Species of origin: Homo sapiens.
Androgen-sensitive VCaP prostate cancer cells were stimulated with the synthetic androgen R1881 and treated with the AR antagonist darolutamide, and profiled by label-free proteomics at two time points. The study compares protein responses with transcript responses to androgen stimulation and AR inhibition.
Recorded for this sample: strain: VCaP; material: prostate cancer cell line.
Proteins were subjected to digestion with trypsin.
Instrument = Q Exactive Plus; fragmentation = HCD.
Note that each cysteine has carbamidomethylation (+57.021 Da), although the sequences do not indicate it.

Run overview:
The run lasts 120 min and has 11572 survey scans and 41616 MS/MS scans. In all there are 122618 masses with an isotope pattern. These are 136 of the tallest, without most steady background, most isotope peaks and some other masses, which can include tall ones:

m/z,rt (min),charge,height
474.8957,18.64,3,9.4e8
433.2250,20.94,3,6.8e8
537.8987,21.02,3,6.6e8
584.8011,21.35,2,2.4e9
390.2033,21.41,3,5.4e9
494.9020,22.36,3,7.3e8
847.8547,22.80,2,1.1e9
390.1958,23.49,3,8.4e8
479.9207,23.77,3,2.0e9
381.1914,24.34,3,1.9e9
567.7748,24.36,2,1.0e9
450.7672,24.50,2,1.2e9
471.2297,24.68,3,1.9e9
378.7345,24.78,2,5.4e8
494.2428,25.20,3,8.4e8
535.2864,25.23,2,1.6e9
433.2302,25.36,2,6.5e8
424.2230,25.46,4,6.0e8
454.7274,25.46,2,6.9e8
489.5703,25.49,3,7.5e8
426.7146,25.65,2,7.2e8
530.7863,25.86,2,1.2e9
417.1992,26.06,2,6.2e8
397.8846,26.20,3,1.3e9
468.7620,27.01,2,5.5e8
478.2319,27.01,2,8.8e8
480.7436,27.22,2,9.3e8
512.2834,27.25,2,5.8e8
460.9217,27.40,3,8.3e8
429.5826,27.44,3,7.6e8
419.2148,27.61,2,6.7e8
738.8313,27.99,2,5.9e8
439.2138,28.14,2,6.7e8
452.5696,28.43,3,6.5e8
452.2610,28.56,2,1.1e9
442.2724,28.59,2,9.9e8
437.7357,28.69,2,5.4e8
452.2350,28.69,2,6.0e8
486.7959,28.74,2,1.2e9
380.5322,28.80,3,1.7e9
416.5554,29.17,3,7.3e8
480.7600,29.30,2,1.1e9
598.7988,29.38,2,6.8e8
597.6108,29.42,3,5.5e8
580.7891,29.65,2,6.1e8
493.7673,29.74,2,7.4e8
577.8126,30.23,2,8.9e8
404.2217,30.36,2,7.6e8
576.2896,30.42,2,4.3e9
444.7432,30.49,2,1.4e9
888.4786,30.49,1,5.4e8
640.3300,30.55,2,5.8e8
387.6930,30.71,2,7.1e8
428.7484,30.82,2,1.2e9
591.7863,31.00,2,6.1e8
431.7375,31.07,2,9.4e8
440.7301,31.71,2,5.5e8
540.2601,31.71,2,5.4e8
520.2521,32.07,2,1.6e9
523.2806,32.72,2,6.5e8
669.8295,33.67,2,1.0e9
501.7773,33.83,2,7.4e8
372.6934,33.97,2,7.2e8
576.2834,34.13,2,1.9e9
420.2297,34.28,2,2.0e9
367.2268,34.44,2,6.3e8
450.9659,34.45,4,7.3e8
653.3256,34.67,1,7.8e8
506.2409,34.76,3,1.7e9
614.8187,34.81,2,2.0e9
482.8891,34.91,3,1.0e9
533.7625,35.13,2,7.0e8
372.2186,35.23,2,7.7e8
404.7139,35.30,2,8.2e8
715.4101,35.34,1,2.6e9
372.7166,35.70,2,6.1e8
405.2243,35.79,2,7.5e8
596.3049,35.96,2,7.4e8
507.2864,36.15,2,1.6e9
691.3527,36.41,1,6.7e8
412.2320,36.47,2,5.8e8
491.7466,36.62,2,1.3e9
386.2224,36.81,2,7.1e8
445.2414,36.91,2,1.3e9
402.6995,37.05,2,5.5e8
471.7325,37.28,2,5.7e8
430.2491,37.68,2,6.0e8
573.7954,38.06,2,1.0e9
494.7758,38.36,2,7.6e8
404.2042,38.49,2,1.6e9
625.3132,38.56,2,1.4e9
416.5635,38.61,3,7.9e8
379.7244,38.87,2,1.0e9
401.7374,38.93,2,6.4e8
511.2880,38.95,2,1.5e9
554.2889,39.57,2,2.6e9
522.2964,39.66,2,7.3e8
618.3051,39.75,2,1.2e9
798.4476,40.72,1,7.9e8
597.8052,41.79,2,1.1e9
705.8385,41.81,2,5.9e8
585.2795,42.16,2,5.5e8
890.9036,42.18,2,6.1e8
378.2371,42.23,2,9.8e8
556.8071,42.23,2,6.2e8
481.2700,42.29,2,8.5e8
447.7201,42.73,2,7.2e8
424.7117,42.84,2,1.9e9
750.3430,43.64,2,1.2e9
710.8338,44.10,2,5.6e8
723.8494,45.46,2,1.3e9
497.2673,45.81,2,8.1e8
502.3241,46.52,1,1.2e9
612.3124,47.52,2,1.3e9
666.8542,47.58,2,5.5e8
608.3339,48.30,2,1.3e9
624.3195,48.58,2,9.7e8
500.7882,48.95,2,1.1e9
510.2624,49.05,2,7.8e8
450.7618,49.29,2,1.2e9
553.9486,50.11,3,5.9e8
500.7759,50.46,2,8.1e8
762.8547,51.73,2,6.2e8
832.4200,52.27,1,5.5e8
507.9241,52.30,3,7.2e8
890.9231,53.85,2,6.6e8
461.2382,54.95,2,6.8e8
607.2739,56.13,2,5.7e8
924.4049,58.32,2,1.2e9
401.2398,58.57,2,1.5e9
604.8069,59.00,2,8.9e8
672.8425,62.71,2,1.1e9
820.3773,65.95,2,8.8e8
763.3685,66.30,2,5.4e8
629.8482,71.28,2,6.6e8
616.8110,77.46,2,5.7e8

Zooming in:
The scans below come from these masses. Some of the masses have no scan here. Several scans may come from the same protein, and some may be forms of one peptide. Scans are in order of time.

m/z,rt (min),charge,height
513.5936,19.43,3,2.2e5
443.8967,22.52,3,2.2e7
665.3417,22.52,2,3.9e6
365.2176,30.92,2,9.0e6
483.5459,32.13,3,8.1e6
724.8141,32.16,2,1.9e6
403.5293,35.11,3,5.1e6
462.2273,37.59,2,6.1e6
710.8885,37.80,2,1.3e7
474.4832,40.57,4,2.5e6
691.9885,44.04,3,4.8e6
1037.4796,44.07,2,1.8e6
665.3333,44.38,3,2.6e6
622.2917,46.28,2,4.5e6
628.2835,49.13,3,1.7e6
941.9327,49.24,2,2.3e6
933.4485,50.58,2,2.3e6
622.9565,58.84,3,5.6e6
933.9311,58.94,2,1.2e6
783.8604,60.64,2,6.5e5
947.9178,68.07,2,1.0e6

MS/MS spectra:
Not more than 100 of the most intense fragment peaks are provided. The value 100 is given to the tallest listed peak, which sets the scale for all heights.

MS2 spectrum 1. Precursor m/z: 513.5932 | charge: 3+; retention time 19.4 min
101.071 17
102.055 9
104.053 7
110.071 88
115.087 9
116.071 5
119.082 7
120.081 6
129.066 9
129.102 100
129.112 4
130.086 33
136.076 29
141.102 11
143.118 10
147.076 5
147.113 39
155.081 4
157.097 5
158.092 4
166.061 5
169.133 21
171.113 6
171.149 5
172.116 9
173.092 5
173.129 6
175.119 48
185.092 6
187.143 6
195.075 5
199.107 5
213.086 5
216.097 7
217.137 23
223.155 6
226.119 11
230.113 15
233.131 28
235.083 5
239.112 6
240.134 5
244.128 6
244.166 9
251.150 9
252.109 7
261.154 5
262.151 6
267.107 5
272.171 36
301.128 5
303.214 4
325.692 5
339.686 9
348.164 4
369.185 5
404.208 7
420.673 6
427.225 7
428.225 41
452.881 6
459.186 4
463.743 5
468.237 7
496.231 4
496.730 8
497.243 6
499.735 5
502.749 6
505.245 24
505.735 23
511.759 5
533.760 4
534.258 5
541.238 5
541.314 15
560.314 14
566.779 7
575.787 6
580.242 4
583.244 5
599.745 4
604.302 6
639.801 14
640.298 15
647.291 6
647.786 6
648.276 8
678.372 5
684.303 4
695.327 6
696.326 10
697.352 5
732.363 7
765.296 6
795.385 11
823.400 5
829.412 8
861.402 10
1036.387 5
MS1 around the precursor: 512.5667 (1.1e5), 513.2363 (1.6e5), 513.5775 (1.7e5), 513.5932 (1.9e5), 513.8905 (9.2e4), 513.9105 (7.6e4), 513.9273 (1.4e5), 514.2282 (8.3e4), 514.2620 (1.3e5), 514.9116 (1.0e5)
Fragment assignments: 147.113 (y1+); 261.154 (y2+); 604.302 (y5+); 732.363 (y6+); 861.402 (y7+); 499.735 (y8++); 428.225 (b4+); 541.314 (b5+); 678.372 (b6+); 339.686 (b6++); 404.208 (b7++); 468.237 (b8++); 511.759 (b9++); 575.787 (b10++); 129.102 (y1-H2O+); 130.086 (y1-NH3+); 244.128 (y2-NH3+); 262.151 (b5-H2O++); 502.749 (b9-H2O++); 566.779 (b10-H2O++); 129.112 (a1+); 101.071 (immonium Q); 102.055 (immonium E); 110.071 (immonium H)
ID: RGVDLHEQSQQNK 99%
Protein: Ras-related protein Rab-5B (RAB5B, P61020)

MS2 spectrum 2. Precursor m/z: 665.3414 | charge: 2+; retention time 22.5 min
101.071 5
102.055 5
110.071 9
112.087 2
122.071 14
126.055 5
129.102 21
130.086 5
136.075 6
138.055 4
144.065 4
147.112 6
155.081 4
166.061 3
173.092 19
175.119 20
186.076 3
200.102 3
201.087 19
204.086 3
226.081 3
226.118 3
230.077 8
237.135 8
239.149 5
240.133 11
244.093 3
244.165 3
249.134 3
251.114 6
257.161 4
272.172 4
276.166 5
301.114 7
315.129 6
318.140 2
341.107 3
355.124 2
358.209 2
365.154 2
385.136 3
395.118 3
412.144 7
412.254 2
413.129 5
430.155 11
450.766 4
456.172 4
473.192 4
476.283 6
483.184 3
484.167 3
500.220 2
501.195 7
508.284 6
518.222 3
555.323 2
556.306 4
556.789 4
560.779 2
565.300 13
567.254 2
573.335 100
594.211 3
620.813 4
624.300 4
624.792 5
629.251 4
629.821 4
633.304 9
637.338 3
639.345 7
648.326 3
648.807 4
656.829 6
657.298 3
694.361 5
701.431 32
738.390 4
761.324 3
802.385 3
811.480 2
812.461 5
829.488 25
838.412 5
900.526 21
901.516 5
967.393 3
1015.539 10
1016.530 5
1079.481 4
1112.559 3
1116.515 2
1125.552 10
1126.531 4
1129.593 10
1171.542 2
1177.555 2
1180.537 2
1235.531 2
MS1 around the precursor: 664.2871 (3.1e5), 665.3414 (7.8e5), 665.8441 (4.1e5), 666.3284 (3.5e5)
Fragment assignments: 175.119 (y1+); 276.166 (y2+); 476.283 (y4+); 573.335 (y5+); 701.431 (y6+); 829.488 (y7+); 900.526 (y8+); 450.766 (y8++); 508.284 (y9++); 1129.593 (y10+); 565.300 (y10++); 629.821 (y11++); 201.087 (b2+); 315.129 (b3+); 430.155 (b4+); 501.195 (b5+); 629.251 (b6+); 555.323 (y5-H2O+); 556.306 (y5-NH3+); 811.480 (y7-H2O+); 812.461 (y7-NH3+); 1112.559 (y10-NH3+); 556.789 (y10-NH3++); 620.813 (y11-H2O++); 412.144 (b4-H2O+); 413.129 (b4-NH3+); 483.184 (b5-H2O+); 484.167 (b5-NH3+); 173.092 (a2+); 656.829 (p-NH3++); 200.102 (int(AQ)); 226.081 (int(EN-H2O)); 230.077 (int(ND)); 244.093 (int(EN)); 257.161 (int(QK)); 301.114 (int(NDA)); 101.071 (immonium Q); 102.055 (immonium E); 112.087 (immonium R-NH3)
ID: AENDAQKPSLTR 99%
Protein: ATP-binding cassette sub-family C member 4 (ABCC4, O15439)

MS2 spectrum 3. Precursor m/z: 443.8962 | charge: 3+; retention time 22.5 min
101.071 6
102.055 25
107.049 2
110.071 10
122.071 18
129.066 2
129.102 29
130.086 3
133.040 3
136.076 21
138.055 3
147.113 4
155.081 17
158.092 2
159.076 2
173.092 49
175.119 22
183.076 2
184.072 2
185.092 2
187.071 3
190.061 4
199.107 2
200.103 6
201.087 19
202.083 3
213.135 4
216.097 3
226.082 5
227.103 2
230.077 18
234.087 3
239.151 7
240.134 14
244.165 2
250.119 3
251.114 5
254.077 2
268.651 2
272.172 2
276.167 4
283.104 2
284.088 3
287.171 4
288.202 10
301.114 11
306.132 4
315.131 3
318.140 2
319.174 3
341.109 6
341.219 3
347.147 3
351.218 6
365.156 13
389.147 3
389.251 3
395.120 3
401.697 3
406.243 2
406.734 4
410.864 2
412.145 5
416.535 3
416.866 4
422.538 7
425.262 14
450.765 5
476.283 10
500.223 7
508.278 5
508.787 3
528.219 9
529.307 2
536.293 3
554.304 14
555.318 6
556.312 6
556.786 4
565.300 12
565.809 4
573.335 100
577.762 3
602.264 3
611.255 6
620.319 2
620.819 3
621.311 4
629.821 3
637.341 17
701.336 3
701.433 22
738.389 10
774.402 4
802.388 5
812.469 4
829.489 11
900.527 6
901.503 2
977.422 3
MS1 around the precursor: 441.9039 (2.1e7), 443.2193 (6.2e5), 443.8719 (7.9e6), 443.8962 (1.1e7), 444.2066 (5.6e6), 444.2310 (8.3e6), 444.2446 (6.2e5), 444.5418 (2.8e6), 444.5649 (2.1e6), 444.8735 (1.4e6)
Same neutral mass as scan 2, in a different charge state and at about the same time. Recurring here: that scan's y5+, y6+, y7+, y8+, y8++, y9++, y10++ and y11++.
Fragment assignments: 175.119 (y1+); 276.167 (y2+); 389.251 (y3+); 476.283 (y4+); 573.335 (y5+); 287.171 (y5++); 701.433 (y6+); 351.218 (y6++); 829.489 (y7+); 900.527 (y8+); 450.765 (y8++); 508.278 (y9++); 565.300 (y10++); 629.821 (y11++); 201.087 (b2+); 315.131 (b3+); 158.092 (y1-NH3+); 555.318 (y5-H2O+); 556.312 (y5-NH3+); 812.469 (y7-NH3+); 406.243 (y7-H2O++); 406.734 (y7-NH3++); 556.786 (y10-NH3++); 620.819 (y11-H2O++); 621.311 (y11-NH3++); 183.076 (b2-H2O+); 412.145 (b4-H2O+); 173.092 (a2+); 159.076 (int(DA-CO)); 185.092 (int(PS)); 187.071 (int(DA)); 200.103 (int(AQ)); 202.083 (int(ND-CO)); 230.077 (int(ND)); 301.114 (int(NDA)); 101.071 (immonium Q); 102.055 (immonium E)
ID: AENDAQKPSLTR 99%
Protein: ATP-binding cassette sub-family C member 4 (ABCC4, O15439)

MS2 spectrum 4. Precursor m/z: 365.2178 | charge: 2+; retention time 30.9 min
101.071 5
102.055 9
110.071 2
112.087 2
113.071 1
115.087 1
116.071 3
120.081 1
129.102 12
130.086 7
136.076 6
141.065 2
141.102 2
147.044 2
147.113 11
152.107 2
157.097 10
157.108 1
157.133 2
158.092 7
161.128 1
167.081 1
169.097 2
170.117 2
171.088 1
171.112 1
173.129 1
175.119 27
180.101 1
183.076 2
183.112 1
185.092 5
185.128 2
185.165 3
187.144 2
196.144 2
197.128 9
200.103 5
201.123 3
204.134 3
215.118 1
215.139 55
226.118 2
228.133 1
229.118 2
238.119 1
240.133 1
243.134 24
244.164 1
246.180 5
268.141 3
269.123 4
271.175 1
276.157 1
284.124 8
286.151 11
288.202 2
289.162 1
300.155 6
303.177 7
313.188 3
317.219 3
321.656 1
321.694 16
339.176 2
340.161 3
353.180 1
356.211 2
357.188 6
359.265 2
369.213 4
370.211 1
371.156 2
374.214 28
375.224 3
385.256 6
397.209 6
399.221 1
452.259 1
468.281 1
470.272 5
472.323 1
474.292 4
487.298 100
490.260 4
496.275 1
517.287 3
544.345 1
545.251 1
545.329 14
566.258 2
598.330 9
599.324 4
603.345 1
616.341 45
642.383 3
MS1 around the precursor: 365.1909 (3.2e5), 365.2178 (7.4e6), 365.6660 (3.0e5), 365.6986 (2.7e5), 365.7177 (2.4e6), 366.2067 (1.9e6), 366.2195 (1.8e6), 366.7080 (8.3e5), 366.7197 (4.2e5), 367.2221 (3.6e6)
Fragment assignments: 175.119 (y1+); 303.177 (y3+); 374.214 (y4+); 487.298 (y5+); 616.341 (y6+); 243.134 (b2+); 157.108 (y1-H2O+); 158.092 (y1-NH3+); 286.151 (y3-NH3+); 357.188 (y4-NH3+); 470.272 (y5-NH3+); 598.330 (y6-H2O+); 215.139 (a2+); 157.133 (int(LA-CO)); 185.128 (int(LA)); 200.103 (int(AGA)); 313.188 (int(LAGA)); 102.055 (immonium E); 112.087 (immonium R-NH3)
ID: LELAGAR 99%
Protein: Ubiquitin-associated protein 1-like (UBAP1L, F5GYI3)
Apparently also in the isolation window: SPADIVK (2+, m/z 365.21): 147.113 (y1+); 185.092 (b2+); 246.180 (y2+); 359.265 (y3+); 371.156 (b4+); 474.292 (y4+); 545.329 (y5+); 642.383 (y6+)

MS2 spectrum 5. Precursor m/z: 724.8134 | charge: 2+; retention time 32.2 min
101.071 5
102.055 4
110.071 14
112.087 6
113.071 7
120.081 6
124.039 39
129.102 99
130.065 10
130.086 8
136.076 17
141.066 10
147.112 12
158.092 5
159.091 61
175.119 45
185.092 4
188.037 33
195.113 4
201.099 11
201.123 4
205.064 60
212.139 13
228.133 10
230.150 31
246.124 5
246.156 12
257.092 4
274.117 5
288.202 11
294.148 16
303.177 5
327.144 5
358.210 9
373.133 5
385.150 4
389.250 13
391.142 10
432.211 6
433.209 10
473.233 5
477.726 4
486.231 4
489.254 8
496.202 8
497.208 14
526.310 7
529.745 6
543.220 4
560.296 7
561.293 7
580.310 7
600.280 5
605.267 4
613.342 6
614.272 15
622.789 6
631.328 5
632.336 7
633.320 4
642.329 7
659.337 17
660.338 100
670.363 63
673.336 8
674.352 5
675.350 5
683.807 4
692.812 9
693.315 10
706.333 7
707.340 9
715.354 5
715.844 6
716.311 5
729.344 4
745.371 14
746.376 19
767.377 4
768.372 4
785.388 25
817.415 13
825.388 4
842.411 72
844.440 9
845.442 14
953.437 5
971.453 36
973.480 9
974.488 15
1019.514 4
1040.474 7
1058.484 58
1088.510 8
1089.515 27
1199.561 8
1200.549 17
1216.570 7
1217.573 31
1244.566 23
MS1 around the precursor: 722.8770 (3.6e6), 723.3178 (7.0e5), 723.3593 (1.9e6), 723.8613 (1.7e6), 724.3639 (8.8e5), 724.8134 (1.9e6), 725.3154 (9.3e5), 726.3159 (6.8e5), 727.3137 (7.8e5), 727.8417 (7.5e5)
Fragment assignments: 175.119 (y1+); 288.202 (y2+); 389.250 (y3+); 526.310 (y4+); 613.342 (y5+); 670.363 (y6+); 785.388 (y7+); 842.411 (y8+); 971.453 (y9+); 486.231 (y9++); 1058.484 (y10+); 529.745 (y10++); 1244.566 (y11+); 622.789 (y11++); 205.064 (b2+); 391.142 (b3+); 158.092 (y1-NH3+); 767.377 (y7-H2O+); 825.388 (y8-NH3+); 953.437 (y9-H2O+); 1040.474 (y10-H2O+); 614.272 (y11-NH3++); 141.066 (b2-CH4SO+); 327.144 (b3-CH4SO+); 373.133 (b3-H2O+); 543.220 (b5-CH4SO+); 692.812 (p-CH4SO++); 102.055 (immonium E); 110.071 (immonium H); 112.087 (immonium R-NH3); 159.091 (immonium W); 693.315 (p-CH4SO++ M+1)
ID: GM(+15.99)WSEGN(+0.98)GSHTIR 99%
Protein: Staphylococcal nuclease domain-containing protein 1 (SND1, Q7KZF4)

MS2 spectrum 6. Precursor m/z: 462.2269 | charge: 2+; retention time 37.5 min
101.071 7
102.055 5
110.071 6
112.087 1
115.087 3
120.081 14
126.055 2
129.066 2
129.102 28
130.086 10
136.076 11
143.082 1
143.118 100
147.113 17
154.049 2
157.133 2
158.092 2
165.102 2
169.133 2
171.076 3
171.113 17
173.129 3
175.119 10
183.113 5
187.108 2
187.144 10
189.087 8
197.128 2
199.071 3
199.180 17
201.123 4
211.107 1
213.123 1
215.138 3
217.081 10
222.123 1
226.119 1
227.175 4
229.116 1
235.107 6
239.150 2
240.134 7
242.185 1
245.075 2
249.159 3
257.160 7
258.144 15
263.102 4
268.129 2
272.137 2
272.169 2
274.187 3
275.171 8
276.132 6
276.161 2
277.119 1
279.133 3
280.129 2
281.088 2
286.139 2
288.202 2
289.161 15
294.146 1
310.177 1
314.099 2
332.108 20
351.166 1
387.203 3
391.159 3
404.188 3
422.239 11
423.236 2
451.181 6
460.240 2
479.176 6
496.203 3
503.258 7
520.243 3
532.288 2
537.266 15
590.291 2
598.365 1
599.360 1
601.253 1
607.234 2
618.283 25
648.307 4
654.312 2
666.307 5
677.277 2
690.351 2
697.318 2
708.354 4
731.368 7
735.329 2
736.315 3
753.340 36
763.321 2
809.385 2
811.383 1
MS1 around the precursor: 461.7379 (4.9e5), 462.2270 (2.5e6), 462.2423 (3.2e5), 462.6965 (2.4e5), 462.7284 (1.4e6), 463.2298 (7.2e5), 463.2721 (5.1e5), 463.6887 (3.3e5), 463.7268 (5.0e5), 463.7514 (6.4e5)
Fragment assignments: 147.113 (y1+); 275.171 (y2+); 422.239 (y3+); 537.266 (y4+); 666.307 (y5+); 753.340 (y6+); 171.113 (b2+); 258.144 (b3+); 129.102 (y1-H2O+); 130.086 (y1-NH3+); 257.160 (y2-H2O+); 520.243 (y4-NH3+); 735.329 (y6-H2O+); 736.315 (y6-NH3+); 240.134 (b3-H2O+); 143.118 (a2+); 173.129 (int(LS-CO)); 183.113 (int(LS-H2O)); 189.087 (int(SE-CO)); 199.071 (int(SE-H2O)); 201.123 (int(LS)); 217.081 (int(SE)); 235.107 (int(DF-CO)); 245.075 (int(ED)); 263.102 (int(DF)); 276.132 (int(FQ)); 314.099 (int(SED-H2O)); 332.108 (int(SED)); 391.159 (int(DFQ)); 479.176 (int(SEDF)); 101.071 (immonium Q); 102.055 (immonium E); 120.081 (immonium F)
ID: GLSEDFQK 99%
Protein: Neurochondrin (NCDN, Q9UBB6)

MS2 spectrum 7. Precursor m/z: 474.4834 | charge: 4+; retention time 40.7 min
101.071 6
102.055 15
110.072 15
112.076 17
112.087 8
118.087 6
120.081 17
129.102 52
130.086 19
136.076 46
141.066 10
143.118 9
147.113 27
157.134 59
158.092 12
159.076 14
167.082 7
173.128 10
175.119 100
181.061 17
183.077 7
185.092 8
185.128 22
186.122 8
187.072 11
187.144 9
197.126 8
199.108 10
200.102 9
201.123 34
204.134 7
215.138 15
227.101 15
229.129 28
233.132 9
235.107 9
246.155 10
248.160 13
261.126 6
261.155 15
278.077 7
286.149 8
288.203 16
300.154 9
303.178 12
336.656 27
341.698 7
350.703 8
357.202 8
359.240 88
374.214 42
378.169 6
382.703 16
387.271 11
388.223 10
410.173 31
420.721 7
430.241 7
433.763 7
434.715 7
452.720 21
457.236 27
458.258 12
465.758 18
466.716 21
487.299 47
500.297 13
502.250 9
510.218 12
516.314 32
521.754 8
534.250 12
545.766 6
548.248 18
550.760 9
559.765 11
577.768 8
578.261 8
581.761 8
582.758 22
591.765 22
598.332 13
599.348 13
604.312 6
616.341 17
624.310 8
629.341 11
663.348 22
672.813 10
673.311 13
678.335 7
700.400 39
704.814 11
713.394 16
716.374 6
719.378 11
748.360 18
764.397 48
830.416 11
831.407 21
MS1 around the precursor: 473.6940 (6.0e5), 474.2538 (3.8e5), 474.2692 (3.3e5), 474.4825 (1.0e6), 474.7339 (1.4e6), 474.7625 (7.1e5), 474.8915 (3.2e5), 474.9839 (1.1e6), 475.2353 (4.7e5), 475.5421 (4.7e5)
Fragment assignments: 175.119 (y1+); 303.178 (y2+); 374.214 (y3+); 487.299 (y4+); 616.341 (y5+); 713.394 (y6+); 357.202 (y6++); 336.656 (b5++); 410.173 (b6++); 466.716 (b7++); 548.248 (b8++); 591.765 (b9++); 704.814 (b11++); 158.092 (y1-NH3+); 286.149 (y2-NH3+); 598.332 (y5-H2O+); 582.758 (b9-H2O++); 101.071 (immonium Q); 102.055 (immonium E); 112.087 (immonium R-NH3); 136.076 (immonium Y)
ID: RRDEDM(+15.99)LYSPELAQR 99%
Protein: WW domain-binding protein 11 (WBP11, Q9Y2W2)

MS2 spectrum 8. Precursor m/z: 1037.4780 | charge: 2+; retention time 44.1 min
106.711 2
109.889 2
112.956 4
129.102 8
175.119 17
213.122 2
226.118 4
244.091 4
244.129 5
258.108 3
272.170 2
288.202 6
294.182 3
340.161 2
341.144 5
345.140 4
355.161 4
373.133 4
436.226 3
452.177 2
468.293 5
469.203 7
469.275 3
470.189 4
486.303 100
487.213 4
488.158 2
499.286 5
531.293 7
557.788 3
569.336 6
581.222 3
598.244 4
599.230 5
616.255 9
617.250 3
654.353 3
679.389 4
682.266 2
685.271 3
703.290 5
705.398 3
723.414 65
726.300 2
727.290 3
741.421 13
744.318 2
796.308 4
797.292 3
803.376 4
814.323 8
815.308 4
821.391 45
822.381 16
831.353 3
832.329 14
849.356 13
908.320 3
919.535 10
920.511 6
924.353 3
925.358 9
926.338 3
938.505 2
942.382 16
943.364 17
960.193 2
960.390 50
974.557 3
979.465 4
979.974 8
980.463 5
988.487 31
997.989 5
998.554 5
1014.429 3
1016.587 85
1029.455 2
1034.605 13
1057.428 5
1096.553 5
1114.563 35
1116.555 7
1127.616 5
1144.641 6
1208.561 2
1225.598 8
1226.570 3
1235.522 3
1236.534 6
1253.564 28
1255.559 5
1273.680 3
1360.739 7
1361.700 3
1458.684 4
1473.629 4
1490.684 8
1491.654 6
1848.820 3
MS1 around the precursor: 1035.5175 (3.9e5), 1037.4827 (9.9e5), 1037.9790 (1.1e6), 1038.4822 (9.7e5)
Fragment assignments: 175.119 (y1+); 288.202 (y2+); 486.303 (y4+); 821.391 (y7+); 1114.563 (y10+); 557.788 (y10++); 1458.684 (y13+); 244.129 (b2+); 487.213 (b4+); 616.255 (b5+); 703.290 (b6+); 832.329 (b7+); 960.390 (b8+); 1253.564 (b11+); 468.293 (y4-H2O+); 469.275 (y4-NH3+); 569.336 (y5-H3PO4+); 723.414 (y7-H3PO4+); 803.376 (y7-H2O+); 919.535 (y9-H3PO4+); 1016.587 (y10-H3PO4+); 1096.553 (y10-H2O+); 1144.641 (y11-H3PO4+); 1225.598 (y11-NH3+); 1273.680 (y12-H3PO4+); 226.118 (b2-H2O+); 340.161 (b3-H2O+); 341.144 (b3-NH3+); 469.203 (b4-H2O+); 470.189 (b4-NH3+); 598.244 (b5-H2O+); 599.230 (b5-NH3+); 685.271 (b6-H2O+); 814.323 (b7-H2O+); 815.308 (b7-NH3+); 942.382 (b8-H2O+); 943.364 (b8-NH3+); 1236.534 (b11-NH3+); 1490.684 (b14-H3PO4+); 988.487 (p-H3PO4++); 244.091 (int(NE)); 258.108 (int(EQ)); 294.182 (int(PPV)); 345.140 (int(SEQ)); 355.161 (int(EQP)); 373.133 (int(NEE)); 488.158 (int(DNEE))
ID: KDNEESEQPPVPGT(+79.97)PTLR 99%
Protein: ATP-binding cassette sub-family C member 4 (ABCC4, O15439)

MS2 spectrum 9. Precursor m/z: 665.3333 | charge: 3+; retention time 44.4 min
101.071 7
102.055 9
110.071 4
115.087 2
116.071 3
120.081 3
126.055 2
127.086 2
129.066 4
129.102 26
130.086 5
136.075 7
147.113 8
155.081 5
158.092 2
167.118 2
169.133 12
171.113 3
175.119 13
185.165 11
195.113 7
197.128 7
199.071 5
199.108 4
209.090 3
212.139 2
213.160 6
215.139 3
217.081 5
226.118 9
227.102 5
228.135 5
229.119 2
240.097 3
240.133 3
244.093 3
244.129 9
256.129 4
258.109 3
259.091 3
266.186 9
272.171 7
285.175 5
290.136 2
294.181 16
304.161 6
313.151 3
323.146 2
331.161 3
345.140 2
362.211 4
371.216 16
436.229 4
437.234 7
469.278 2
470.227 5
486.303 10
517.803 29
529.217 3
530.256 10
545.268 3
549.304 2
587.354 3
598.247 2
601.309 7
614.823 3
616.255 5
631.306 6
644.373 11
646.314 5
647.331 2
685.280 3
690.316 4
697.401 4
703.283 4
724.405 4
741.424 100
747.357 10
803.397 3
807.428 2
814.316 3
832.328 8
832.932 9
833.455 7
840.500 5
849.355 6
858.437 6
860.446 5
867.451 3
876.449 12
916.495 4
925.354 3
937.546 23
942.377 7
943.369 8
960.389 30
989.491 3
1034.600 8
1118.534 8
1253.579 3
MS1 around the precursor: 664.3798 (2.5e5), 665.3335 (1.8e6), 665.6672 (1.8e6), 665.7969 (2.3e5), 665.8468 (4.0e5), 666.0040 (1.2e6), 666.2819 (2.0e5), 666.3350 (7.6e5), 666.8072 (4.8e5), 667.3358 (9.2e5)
Against scan 8, the neutral mass is about 79.96 Da lighter. Shared peaks include scan 8's b2+, b5+, b6+, b7+, b8+, y1+ and y4+. Shifted by that mass, divided by the ion's charge: scan 8's y7+ to 741.424, y10+ to 1034.600, y10++ to 517.803.
Fragment assignments: 175.119 (y1+); 486.303 (y4+); 587.354 (y5+); 294.181 (y5++); 644.373 (y6+); 741.424 (y7+); 371.216 (y7++); 840.500 (y8+); 937.546 (y9+); 469.278 (y9++); 1034.600 (y10+); 517.803 (y10++); 244.129 (b2+); 616.255 (b5+); 703.283 (b6+); 832.328 (b7+); 960.389 (b8+); 158.092 (y1-NH3+); 285.175 (y5-H2O++); 724.405 (y7-NH3+); 362.211 (y7-H2O++); 226.118 (b2-H2O+); 227.102 (b2-NH3+); 598.247 (b5-H2O+); 685.280 (b6-H2O+); 814.316 (b7-H2O+); 942.377 (b8-H2O+); 943.369 (b8-NH3+); 127.086 (int(PG-CO)); 155.081 (int(PG)); 167.118 (int(PP-CO)); 169.133 (int(PV-CO)); 171.113 (int(TP-CO)); 195.113 (int(PP)); 197.128 (int(PV)); 199.071 (int(ES-H2O)); 199.108 (int(TP)); 215.139 (int(TL)); 217.081 (int(ES)); 240.097 (int(EQ-H2O)); 244.093 (int(NE)); 256.129 (int(PGT)); 258.109 (int(EQ)); 259.091 (int(EE)); 345.140 (int(SEQ)); 549.304 (int(PPVPGT)); 101.071 (immonium Q); 102.055 (immonium E)
ID: KDNEESEQPPVPGTPTLR 99%
Protein: ATP-binding cassette sub-family C member 4 (ABCC4, O15439)

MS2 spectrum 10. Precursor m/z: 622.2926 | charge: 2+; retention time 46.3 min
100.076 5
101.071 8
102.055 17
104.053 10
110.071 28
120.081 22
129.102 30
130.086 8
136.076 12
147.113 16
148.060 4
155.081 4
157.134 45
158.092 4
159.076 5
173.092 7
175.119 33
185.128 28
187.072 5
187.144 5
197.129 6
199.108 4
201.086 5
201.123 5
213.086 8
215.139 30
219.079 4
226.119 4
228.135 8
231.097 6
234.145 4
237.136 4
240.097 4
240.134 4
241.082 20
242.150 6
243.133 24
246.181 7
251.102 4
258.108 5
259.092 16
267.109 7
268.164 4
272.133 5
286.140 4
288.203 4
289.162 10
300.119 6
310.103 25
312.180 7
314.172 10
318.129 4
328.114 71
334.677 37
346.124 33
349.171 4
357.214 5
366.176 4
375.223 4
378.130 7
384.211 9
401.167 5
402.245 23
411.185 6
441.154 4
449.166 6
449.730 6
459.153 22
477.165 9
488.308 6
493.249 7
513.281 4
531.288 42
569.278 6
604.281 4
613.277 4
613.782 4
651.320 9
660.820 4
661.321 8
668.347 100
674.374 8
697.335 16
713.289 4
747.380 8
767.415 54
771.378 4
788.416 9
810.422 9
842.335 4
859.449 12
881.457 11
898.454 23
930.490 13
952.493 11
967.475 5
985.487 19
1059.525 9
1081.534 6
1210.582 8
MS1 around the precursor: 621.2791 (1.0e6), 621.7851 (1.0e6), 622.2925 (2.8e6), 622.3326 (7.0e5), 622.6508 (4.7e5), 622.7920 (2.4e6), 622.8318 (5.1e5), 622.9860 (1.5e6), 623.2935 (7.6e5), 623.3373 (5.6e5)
Fragment assignments: 175.119 (y1+); 289.162 (y2+); 402.245 (y3+); 531.288 (y4+); 668.347 (y5+); 334.677 (y5++); 767.415 (y6+); 384.211 (y6++); 898.454 (y7+); 449.730 (y7++); 985.487 (y8+); 493.249 (y8++); 259.092 (b2+); 346.124 (b3+); 477.165 (b4+); 713.289 (b6+); 842.335 (b7+); 158.092 (y1-NH3+); 272.133 (y2-NH3+); 513.281 (y4-H2O+); 651.320 (y5-NH3+); 967.475 (y8-H2O+); 241.082 (b2-H2O+); 328.114 (b3-H2O+); 459.153 (b4-H2O+); 231.097 (a2+); 318.129 (a3+); 449.166 (a4+); 613.782 (p-NH3++); 215.139 (int(EL-CO)); 219.079 (int(SM)); 228.135 (int(LN)); 237.136 (int(VH)); 243.133 (int(EL)); 267.109 (int(HE)); 366.176 (int(VHE)); 102.055 (immonium E); 104.053 (immonium M); 110.071 (immonium H)
ID: (+27.99)-ETSMVHELNR 90%
Protein: Protein transport protein Sec61 subunit alpha isoform 1 (SEC61A1, P61619)

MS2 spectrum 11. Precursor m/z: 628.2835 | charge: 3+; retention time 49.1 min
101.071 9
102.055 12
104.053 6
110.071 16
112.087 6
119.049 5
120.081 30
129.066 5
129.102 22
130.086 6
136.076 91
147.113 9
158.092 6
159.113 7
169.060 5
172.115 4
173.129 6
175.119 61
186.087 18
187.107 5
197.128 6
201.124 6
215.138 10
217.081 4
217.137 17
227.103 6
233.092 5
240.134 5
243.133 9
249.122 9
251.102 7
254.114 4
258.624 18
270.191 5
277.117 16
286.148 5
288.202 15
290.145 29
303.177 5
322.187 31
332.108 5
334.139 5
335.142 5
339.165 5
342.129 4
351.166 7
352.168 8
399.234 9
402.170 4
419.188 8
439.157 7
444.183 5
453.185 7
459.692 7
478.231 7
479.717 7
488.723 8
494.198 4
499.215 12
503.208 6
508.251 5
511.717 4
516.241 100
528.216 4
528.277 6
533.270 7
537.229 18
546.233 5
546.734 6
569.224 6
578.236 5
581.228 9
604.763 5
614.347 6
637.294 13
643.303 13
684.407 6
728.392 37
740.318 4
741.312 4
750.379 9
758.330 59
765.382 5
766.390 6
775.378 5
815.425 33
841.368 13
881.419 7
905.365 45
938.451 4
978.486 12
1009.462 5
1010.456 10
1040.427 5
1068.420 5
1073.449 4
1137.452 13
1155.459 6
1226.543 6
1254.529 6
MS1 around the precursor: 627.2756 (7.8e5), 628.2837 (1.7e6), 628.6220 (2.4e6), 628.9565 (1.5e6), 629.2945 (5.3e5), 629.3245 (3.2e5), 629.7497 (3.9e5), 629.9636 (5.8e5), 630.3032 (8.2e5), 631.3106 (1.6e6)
Fragment assignments: 175.119 (y1+); 290.145 (y2+); 419.188 (y3+); 516.241 (y4+); 258.624 (y4++); 728.392 (y6+); 815.425 (y7+); 978.486 (y8+); 270.191 (b2+); 399.234 (b3+); 528.277 (b4+); 643.303 (b5+); 758.330 (b6+); 905.365 (b7+); 453.185 (b7++); 1068.420 (b8+); 1155.459 (b9+); 578.236 (b9++); 1254.529 (b10+); 158.092 (y1-NH3+); 499.215 (y4-NH3+); 740.318 (b6-H2O+); 841.368 (b7-CH4SO+); 444.183 (b7-H2O++); 1137.452 (b9-H2O+); 569.224 (b9-H2O++); 1040.427 (a8+); 159.113 (int(SV-CO)); 187.107 (int(SV)); 215.138 (int(LE-CO)); 227.103 (int(PE)); 233.092 (int(YS-H2O)); 243.133 (int(LE)); 251.102 (int(YS)); 342.129 (int(PED)); 102.055 (immonium E); 104.053 (immonium M); 112.087 (immonium R-NH3); 136.076 (immonium Y)
ID: RLEEDDM(+15.99)YSVLPEDR 90%
Protein: ATP-binding cassette sub-family C member 4 (ABCC4, O15439)

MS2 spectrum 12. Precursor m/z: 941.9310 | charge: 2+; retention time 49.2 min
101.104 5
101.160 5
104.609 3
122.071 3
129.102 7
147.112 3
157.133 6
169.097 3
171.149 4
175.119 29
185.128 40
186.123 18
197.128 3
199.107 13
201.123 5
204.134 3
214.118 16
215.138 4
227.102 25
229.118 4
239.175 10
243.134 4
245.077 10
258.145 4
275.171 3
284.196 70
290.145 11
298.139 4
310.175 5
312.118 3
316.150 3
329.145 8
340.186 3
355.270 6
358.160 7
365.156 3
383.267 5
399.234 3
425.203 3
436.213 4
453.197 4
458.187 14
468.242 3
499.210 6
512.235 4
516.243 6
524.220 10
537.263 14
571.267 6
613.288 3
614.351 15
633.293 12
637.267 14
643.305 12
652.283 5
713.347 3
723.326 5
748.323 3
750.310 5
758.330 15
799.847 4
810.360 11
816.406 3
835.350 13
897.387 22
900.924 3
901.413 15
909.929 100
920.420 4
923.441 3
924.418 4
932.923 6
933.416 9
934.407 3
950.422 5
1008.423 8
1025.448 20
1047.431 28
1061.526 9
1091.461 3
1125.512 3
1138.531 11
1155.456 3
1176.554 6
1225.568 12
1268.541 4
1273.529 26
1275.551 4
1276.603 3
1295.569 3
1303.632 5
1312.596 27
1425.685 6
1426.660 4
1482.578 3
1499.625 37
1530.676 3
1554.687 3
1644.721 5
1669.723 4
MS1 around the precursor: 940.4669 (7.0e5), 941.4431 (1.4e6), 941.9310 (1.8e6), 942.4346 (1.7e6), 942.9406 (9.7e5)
Fragment assignments: 175.119 (y1+); 436.213 (y4+); 537.263 (y5+); 652.283 (y6+); 723.326 (y7+); 810.360 (y8+); 897.387 (y9+); 1025.448 (y10+); 1138.531 (y11+); 1225.568 (y12+); 613.288 (y12++); 1312.596 (y13+); 1425.685 (y14+); 713.347 (y14++); 214.118 (b2+); 329.145 (b3+); 458.187 (b4+); 571.267 (b5+); 1008.423 (y10-NH3+); 1295.569 (y13-NH3+); 312.118 (b3-NH3+); 186.123 (a2+); 932.923 (p-H2O++); 933.416 (p-NH3++); 358.160 (int(DEL))
ID: NVDELSSLQSSADTSSSR 90%

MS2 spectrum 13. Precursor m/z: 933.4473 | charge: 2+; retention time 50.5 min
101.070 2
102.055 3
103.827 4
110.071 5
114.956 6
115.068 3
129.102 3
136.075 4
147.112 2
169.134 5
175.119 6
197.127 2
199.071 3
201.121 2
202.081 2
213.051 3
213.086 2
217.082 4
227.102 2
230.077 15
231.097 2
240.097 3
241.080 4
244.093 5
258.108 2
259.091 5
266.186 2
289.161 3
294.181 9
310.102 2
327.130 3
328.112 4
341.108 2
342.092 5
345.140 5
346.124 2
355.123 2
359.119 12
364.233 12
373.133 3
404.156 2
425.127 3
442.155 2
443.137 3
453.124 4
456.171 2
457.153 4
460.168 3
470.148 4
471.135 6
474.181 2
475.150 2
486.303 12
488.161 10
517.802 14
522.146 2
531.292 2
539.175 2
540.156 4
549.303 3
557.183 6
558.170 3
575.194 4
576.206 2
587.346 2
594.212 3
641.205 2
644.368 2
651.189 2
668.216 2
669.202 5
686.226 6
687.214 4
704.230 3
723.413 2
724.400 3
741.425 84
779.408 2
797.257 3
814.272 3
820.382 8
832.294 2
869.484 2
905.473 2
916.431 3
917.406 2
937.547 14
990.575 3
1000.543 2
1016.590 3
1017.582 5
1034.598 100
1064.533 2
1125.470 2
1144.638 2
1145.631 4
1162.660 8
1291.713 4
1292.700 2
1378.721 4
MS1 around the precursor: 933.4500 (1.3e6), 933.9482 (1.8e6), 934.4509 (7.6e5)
Compared with scan 9, this peptide measures about 128.10 Da lighter. Recurring here: that scan's y1+, y4+, y5+, y6+, y7+, y9+, y10+ and y10++. Shifted by that mass: scan 9's b5+ to 488.161 (b4+ here), b6+ to 575.194 (b5+ here), b7+ to 704.230 (b6+ here), b8+ to 832.294 (b7+ here).
Fragment assignments: 175.119 (y1+); 486.303 (y4+); 587.346 (y5+); 644.368 (y6+); 741.425 (y7+); 937.547 (y9+); 1034.598 (y10+); 517.802 (y10++); 1162.660 (y11+); 1378.721 (y13+); 230.077 (b2+); 359.119 (b3+); 488.161 (b4+); 575.194 (b5+); 704.230 (b6+); 832.294 (b7+); 1125.470 (b10+); 723.413 (y7-H2O+); 724.400 (y7-NH3+); 1016.590 (y10-H2O+); 1144.638 (y11-H2O+); 1145.631 (y11-NH3+); 213.051 (b2-NH3+); 341.108 (b3-H2O+); 342.092 (b3-NH3+); 470.148 (b4-H2O+); 471.135 (b4-NH3+); 557.183 (b5-H2O+); 558.170 (b5-NH3+); 686.226 (b6-H2O+); 687.214 (b6-NH3+); 202.081 (a2+); 460.168 (a4+); 169.134 (int(PV-CO)); 197.127 (int(PV)); 199.071 (int(ES-H2O)); 217.082 (int(ES)); 231.097 (int(EE-CO)); 240.097 (int(EQ-H2O)); 241.080 (int(EE-H2O)); 244.093 (int(NE)); 258.108 (int(EQ)); 259.091 (int(EE)); 294.181 (int(PPV)); 327.130 (int(SEQ-H2O)); 328.112 (int(EES-H2O)); 345.140 (int(SEQ)); 346.124 (int(EES)); 355.123 (int(NEE-H2O)); 373.133 (int(NEE)); 474.181 (int(ESEQ)); 549.303 (int(PPVPGT)); 101.070 (immonium Q); 102.055 (immonium E)
ID: DNEESEQPPVPGTPTLR 99%
Protein: ATP-binding cassette sub-family C member 4 (ABCC4, O15439)

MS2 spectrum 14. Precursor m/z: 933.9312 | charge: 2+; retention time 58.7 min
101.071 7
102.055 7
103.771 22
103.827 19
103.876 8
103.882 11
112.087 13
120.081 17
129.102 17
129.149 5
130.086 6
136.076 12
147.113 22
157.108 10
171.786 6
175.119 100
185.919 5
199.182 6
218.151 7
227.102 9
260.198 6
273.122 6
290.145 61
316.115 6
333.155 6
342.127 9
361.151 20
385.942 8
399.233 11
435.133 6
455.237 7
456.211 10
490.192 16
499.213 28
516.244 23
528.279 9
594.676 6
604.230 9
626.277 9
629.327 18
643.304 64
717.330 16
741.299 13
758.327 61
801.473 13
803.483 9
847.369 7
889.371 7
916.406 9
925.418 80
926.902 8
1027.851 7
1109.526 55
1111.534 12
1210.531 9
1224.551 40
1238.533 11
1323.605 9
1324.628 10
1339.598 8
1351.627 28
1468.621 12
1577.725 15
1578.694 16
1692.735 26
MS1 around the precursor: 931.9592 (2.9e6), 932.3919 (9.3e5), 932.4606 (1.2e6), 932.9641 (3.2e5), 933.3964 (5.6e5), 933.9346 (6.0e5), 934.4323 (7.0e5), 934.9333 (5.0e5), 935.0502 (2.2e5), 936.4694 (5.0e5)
Relative to scan 11, this peptide measures about 15.98 Da lighter. Shared peaks include scan 11's b3+, b4+, b5+, b6+, y1+, y2+ and y4+. Shifted by that mass: that scan's b7+ to 889.371, b10+ to 1238.533.
Fragment assignments: 175.119 (y1+); 290.145 (y2+); 516.244 (y4+); 629.327 (y5+); 1109.526 (y9+); 1224.551 (y10+); 1339.598 (y11+); 1468.621 (y12+); 399.233 (b3+); 528.279 (b4+); 643.304 (b5+); 758.327 (b6+); 889.371 (b7+); 1238.533 (b10+); 1351.627 (b11+); 1577.725 (b13+); 1692.735 (b14+); 157.108 (y1-H2O+); 273.122 (y2-NH3+); 499.213 (y4-NH3+); 847.369 (y14-NH3++); 626.277 (b5-NH3+); 741.299 (b6-NH3+); 1210.531 (a10+); 925.418 (p-NH3++); 227.102 (int(PE)); 342.127 (int(PED)); 102.055 (immonium E); 112.087 (immonium R-NH3); 136.076 (immonium Y)
ID: RLEEDDMYSVLPEDR 99%
Protein: ATP-binding cassette sub-family C member 4 (ABCC4, O15439)

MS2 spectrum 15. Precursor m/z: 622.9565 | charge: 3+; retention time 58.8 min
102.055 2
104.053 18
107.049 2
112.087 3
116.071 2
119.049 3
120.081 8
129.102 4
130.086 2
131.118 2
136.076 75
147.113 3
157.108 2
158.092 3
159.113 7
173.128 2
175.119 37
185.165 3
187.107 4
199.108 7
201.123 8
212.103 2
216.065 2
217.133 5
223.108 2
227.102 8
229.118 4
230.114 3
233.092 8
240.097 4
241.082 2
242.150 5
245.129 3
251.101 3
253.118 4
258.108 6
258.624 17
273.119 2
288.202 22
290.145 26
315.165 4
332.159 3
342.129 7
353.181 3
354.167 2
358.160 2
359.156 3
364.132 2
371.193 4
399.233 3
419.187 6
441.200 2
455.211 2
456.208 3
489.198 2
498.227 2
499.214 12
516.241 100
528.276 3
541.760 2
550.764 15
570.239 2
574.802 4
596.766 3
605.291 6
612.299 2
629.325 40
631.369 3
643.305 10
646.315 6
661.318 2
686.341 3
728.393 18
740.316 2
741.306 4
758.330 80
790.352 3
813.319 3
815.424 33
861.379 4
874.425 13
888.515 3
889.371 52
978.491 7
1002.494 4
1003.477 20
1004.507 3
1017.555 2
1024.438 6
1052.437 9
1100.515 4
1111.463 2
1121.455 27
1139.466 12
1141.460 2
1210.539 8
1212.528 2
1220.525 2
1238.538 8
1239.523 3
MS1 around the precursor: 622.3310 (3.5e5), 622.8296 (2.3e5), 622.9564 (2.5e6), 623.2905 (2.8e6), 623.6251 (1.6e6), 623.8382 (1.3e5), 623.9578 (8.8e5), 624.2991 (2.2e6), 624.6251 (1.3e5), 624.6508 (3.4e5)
The same neutral mass as scan 14, in a different charge state and at about the same time. The peaks in common include scan 14's b5+, b6+, b7+, b10+, y1+, y2+, y4+ and y5+.
Fragment assignments: 175.119 (y1+); 290.145 (y2+); 419.187 (y3+); 516.241 (y4+); 258.624 (y4++); 629.325 (y5+); 315.165 (y5++); 728.393 (y6+); 815.424 (y7+); 978.491 (y8+); 399.233 (b3+); 528.276 (b4+); 643.305 (b5+); 758.330 (b6+); 889.371 (b7+); 1052.437 (b8+); 1139.466 (b9+); 570.239 (b9++); 1238.538 (b10+); 157.108 (y1-H2O+); 158.092 (y1-NH3+); 273.119 (y2-NH3+); 498.227 (y4-H2O+); 499.214 (y4-NH3+); 612.299 (y5-NH3+); 740.316 (b6-H2O+); 741.306 (b6-NH3+); 1121.455 (b9-H2O+); 1220.525 (b10-H2O+); 861.379 (a7+); 1024.438 (a8+); 1210.539 (a10+); 159.113 (int(SV-CO)); 187.107 (int(SV)); 199.108 (int(PE-CO)); 223.108 (int(YS-CO)); 227.102 (int(PE)); 233.092 (int(YS-H2O)); 251.101 (int(YS)); 342.129 (int(PED)); 455.211 (int(LPED)); 102.055 (immonium E); 104.053 (immonium M); 112.087 (immonium R-NH3); 136.076 (immonium Y)
ID: RLEEDDMYSVLPEDR 99%
Protein: ATP-binding cassette sub-family C member 4 (ABCC4, O15439)

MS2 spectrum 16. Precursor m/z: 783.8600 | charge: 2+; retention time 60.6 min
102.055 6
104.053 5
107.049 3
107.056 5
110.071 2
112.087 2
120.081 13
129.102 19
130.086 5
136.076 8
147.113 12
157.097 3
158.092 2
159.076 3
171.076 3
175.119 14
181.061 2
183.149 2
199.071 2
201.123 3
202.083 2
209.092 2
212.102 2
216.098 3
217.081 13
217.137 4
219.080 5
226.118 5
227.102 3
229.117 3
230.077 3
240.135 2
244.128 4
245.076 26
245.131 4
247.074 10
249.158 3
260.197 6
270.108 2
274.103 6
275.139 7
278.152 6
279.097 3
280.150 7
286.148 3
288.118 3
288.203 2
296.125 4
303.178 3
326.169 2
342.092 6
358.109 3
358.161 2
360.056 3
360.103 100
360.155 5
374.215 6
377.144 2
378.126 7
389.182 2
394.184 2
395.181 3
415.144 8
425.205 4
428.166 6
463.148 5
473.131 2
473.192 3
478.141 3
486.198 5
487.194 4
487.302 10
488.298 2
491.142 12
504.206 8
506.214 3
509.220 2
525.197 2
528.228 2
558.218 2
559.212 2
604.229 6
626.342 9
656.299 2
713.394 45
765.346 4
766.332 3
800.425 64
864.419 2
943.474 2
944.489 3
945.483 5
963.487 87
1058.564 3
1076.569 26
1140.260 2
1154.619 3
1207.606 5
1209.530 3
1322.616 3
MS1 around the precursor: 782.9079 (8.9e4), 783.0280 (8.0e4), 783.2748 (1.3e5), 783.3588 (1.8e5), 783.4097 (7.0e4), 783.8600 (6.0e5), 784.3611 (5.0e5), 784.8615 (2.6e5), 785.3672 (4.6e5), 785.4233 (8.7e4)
Relative to scan 7, the neutral mass is about 328.20 Da lighter. The peaks in common include scan 7's y1+, y2+, y3+, y4+ and y6+.
Fragment assignments: 175.119 (y1+); 303.178 (y2+); 374.215 (y3+); 487.302 (y4+); 713.394 (y6+); 800.425 (y7+); 963.487 (y8+); 1076.569 (y9+); 1207.606 (y10+); 245.076 (b2+); 360.103 (b3+); 491.142 (b4+); 604.229 (b5+); 158.092 (y1-NH3+); 286.148 (y2-NH3+); 945.483 (y8-H2O+); 1058.564 (y9-H2O+); 342.092 (b3-H2O+); 473.131 (b4-H2O+); 217.081 (a2+); 463.148 (a4+); 209.092 (int(PE-H2O)); 217.137 (int(ML-CO)); 219.080 (int(DM-CO)); 227.102 (int(PE)); 245.131 (int(ML)); 247.074 (int(DM)); 360.155 (int(DML)); 102.055 (immonium E); 104.053 (immonium M); 112.087 (immonium R-NH3); 136.076 (immonium Y)
ID: DEDMLYSPELAQR 99%
Protein: WW domain-binding protein 11 (WBP11, Q9Y2W2)

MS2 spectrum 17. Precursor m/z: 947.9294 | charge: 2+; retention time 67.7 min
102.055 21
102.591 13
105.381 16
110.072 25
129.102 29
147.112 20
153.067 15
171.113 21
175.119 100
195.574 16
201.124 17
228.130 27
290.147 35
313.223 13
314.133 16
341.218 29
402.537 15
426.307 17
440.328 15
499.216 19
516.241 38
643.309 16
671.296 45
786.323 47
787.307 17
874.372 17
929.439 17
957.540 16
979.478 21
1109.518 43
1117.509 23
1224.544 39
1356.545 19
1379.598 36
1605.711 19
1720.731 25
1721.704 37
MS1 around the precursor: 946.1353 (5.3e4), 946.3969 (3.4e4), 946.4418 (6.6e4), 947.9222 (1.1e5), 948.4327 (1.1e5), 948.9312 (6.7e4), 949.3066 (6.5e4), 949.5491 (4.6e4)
Fragment assignments: 175.119 (y1+); 290.147 (y2+); 516.241 (y4+); 1109.518 (y9+); 1224.544 (y10+); 671.296 (b5+); 786.323 (b6+); 1379.598 (b11+); 1605.711 (b13+); 1720.731 (b14+); 499.216 (y4-NH3+); 102.055 (immonium E)
ID: (+27.99)-RLEEDDMYSVLPEDR 40%; something unlisted 60%
Protein: ATP-binding cassette sub-family C member 4 (ABCC4, O15439), if the peptide is right

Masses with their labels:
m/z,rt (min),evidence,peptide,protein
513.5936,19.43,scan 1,RGVDLHEQSQQNK,RAB5B
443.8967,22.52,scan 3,AENDAQKPSLTR,ABCC4
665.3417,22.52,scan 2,AENDAQKPSLTR,ABCC4
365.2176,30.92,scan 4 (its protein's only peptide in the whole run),LELAGAR,UBAP1L (rests on one peptide)
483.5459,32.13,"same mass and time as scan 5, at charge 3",GM(+15.99)WSEGN(+0.98)GSHTIR,SND1
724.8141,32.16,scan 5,GM(+15.99)WSEGN(+0.98)GSHTIR,SND1
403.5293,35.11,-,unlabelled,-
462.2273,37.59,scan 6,GLSEDFQK,NCDN
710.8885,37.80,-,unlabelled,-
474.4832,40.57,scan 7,RRDEDM(+15.99)LYSPELAQR,WBP11
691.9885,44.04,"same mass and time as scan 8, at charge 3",KDNEESEQPPVPGT(+79.97)PTLR,ABCC4
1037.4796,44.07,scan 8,KDNEESEQPPVPGT(+79.97)PTLR,ABCC4
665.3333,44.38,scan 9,KDNEESEQPPVPGTPTLR,ABCC4
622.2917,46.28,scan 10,(+27.99)-ETSMVHELNR,SEC61A1
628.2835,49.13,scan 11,RLEEDDM(+15.99)YSVLPEDR,ABCC4
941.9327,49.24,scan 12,NVDELSSLQSSADTSSSR,-
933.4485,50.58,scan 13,DNEESEQPPVPGTPTLR,ABCC4
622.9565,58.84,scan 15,RLEEDDMYSVLPEDR,ABCC4
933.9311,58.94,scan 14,RLEEDDMYSVLPEDR,ABCC4
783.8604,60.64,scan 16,DEDMLYSPELAQR,WBP11
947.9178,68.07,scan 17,(+27.99)-RLEEDDMYSVLPEDR (only a guess),"ABCC4, if the peptide is right"

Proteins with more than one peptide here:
- Scans 2, 3, 8, 9, 11, 13, 14 and 15: 4 peptides of ATP-binding cassette sub-family C member 4 (ABCC4, O15439). These scans cover residues 38-52, 71-82 and 633-650 of its 1325 residues. Scan 17 may belong here too.
- Scans 7 and 16: 2 peptides of WW domain-binding protein 11 (WBP11, Q9Y2W2). These scans cover residues 229-243 of its 641 residues.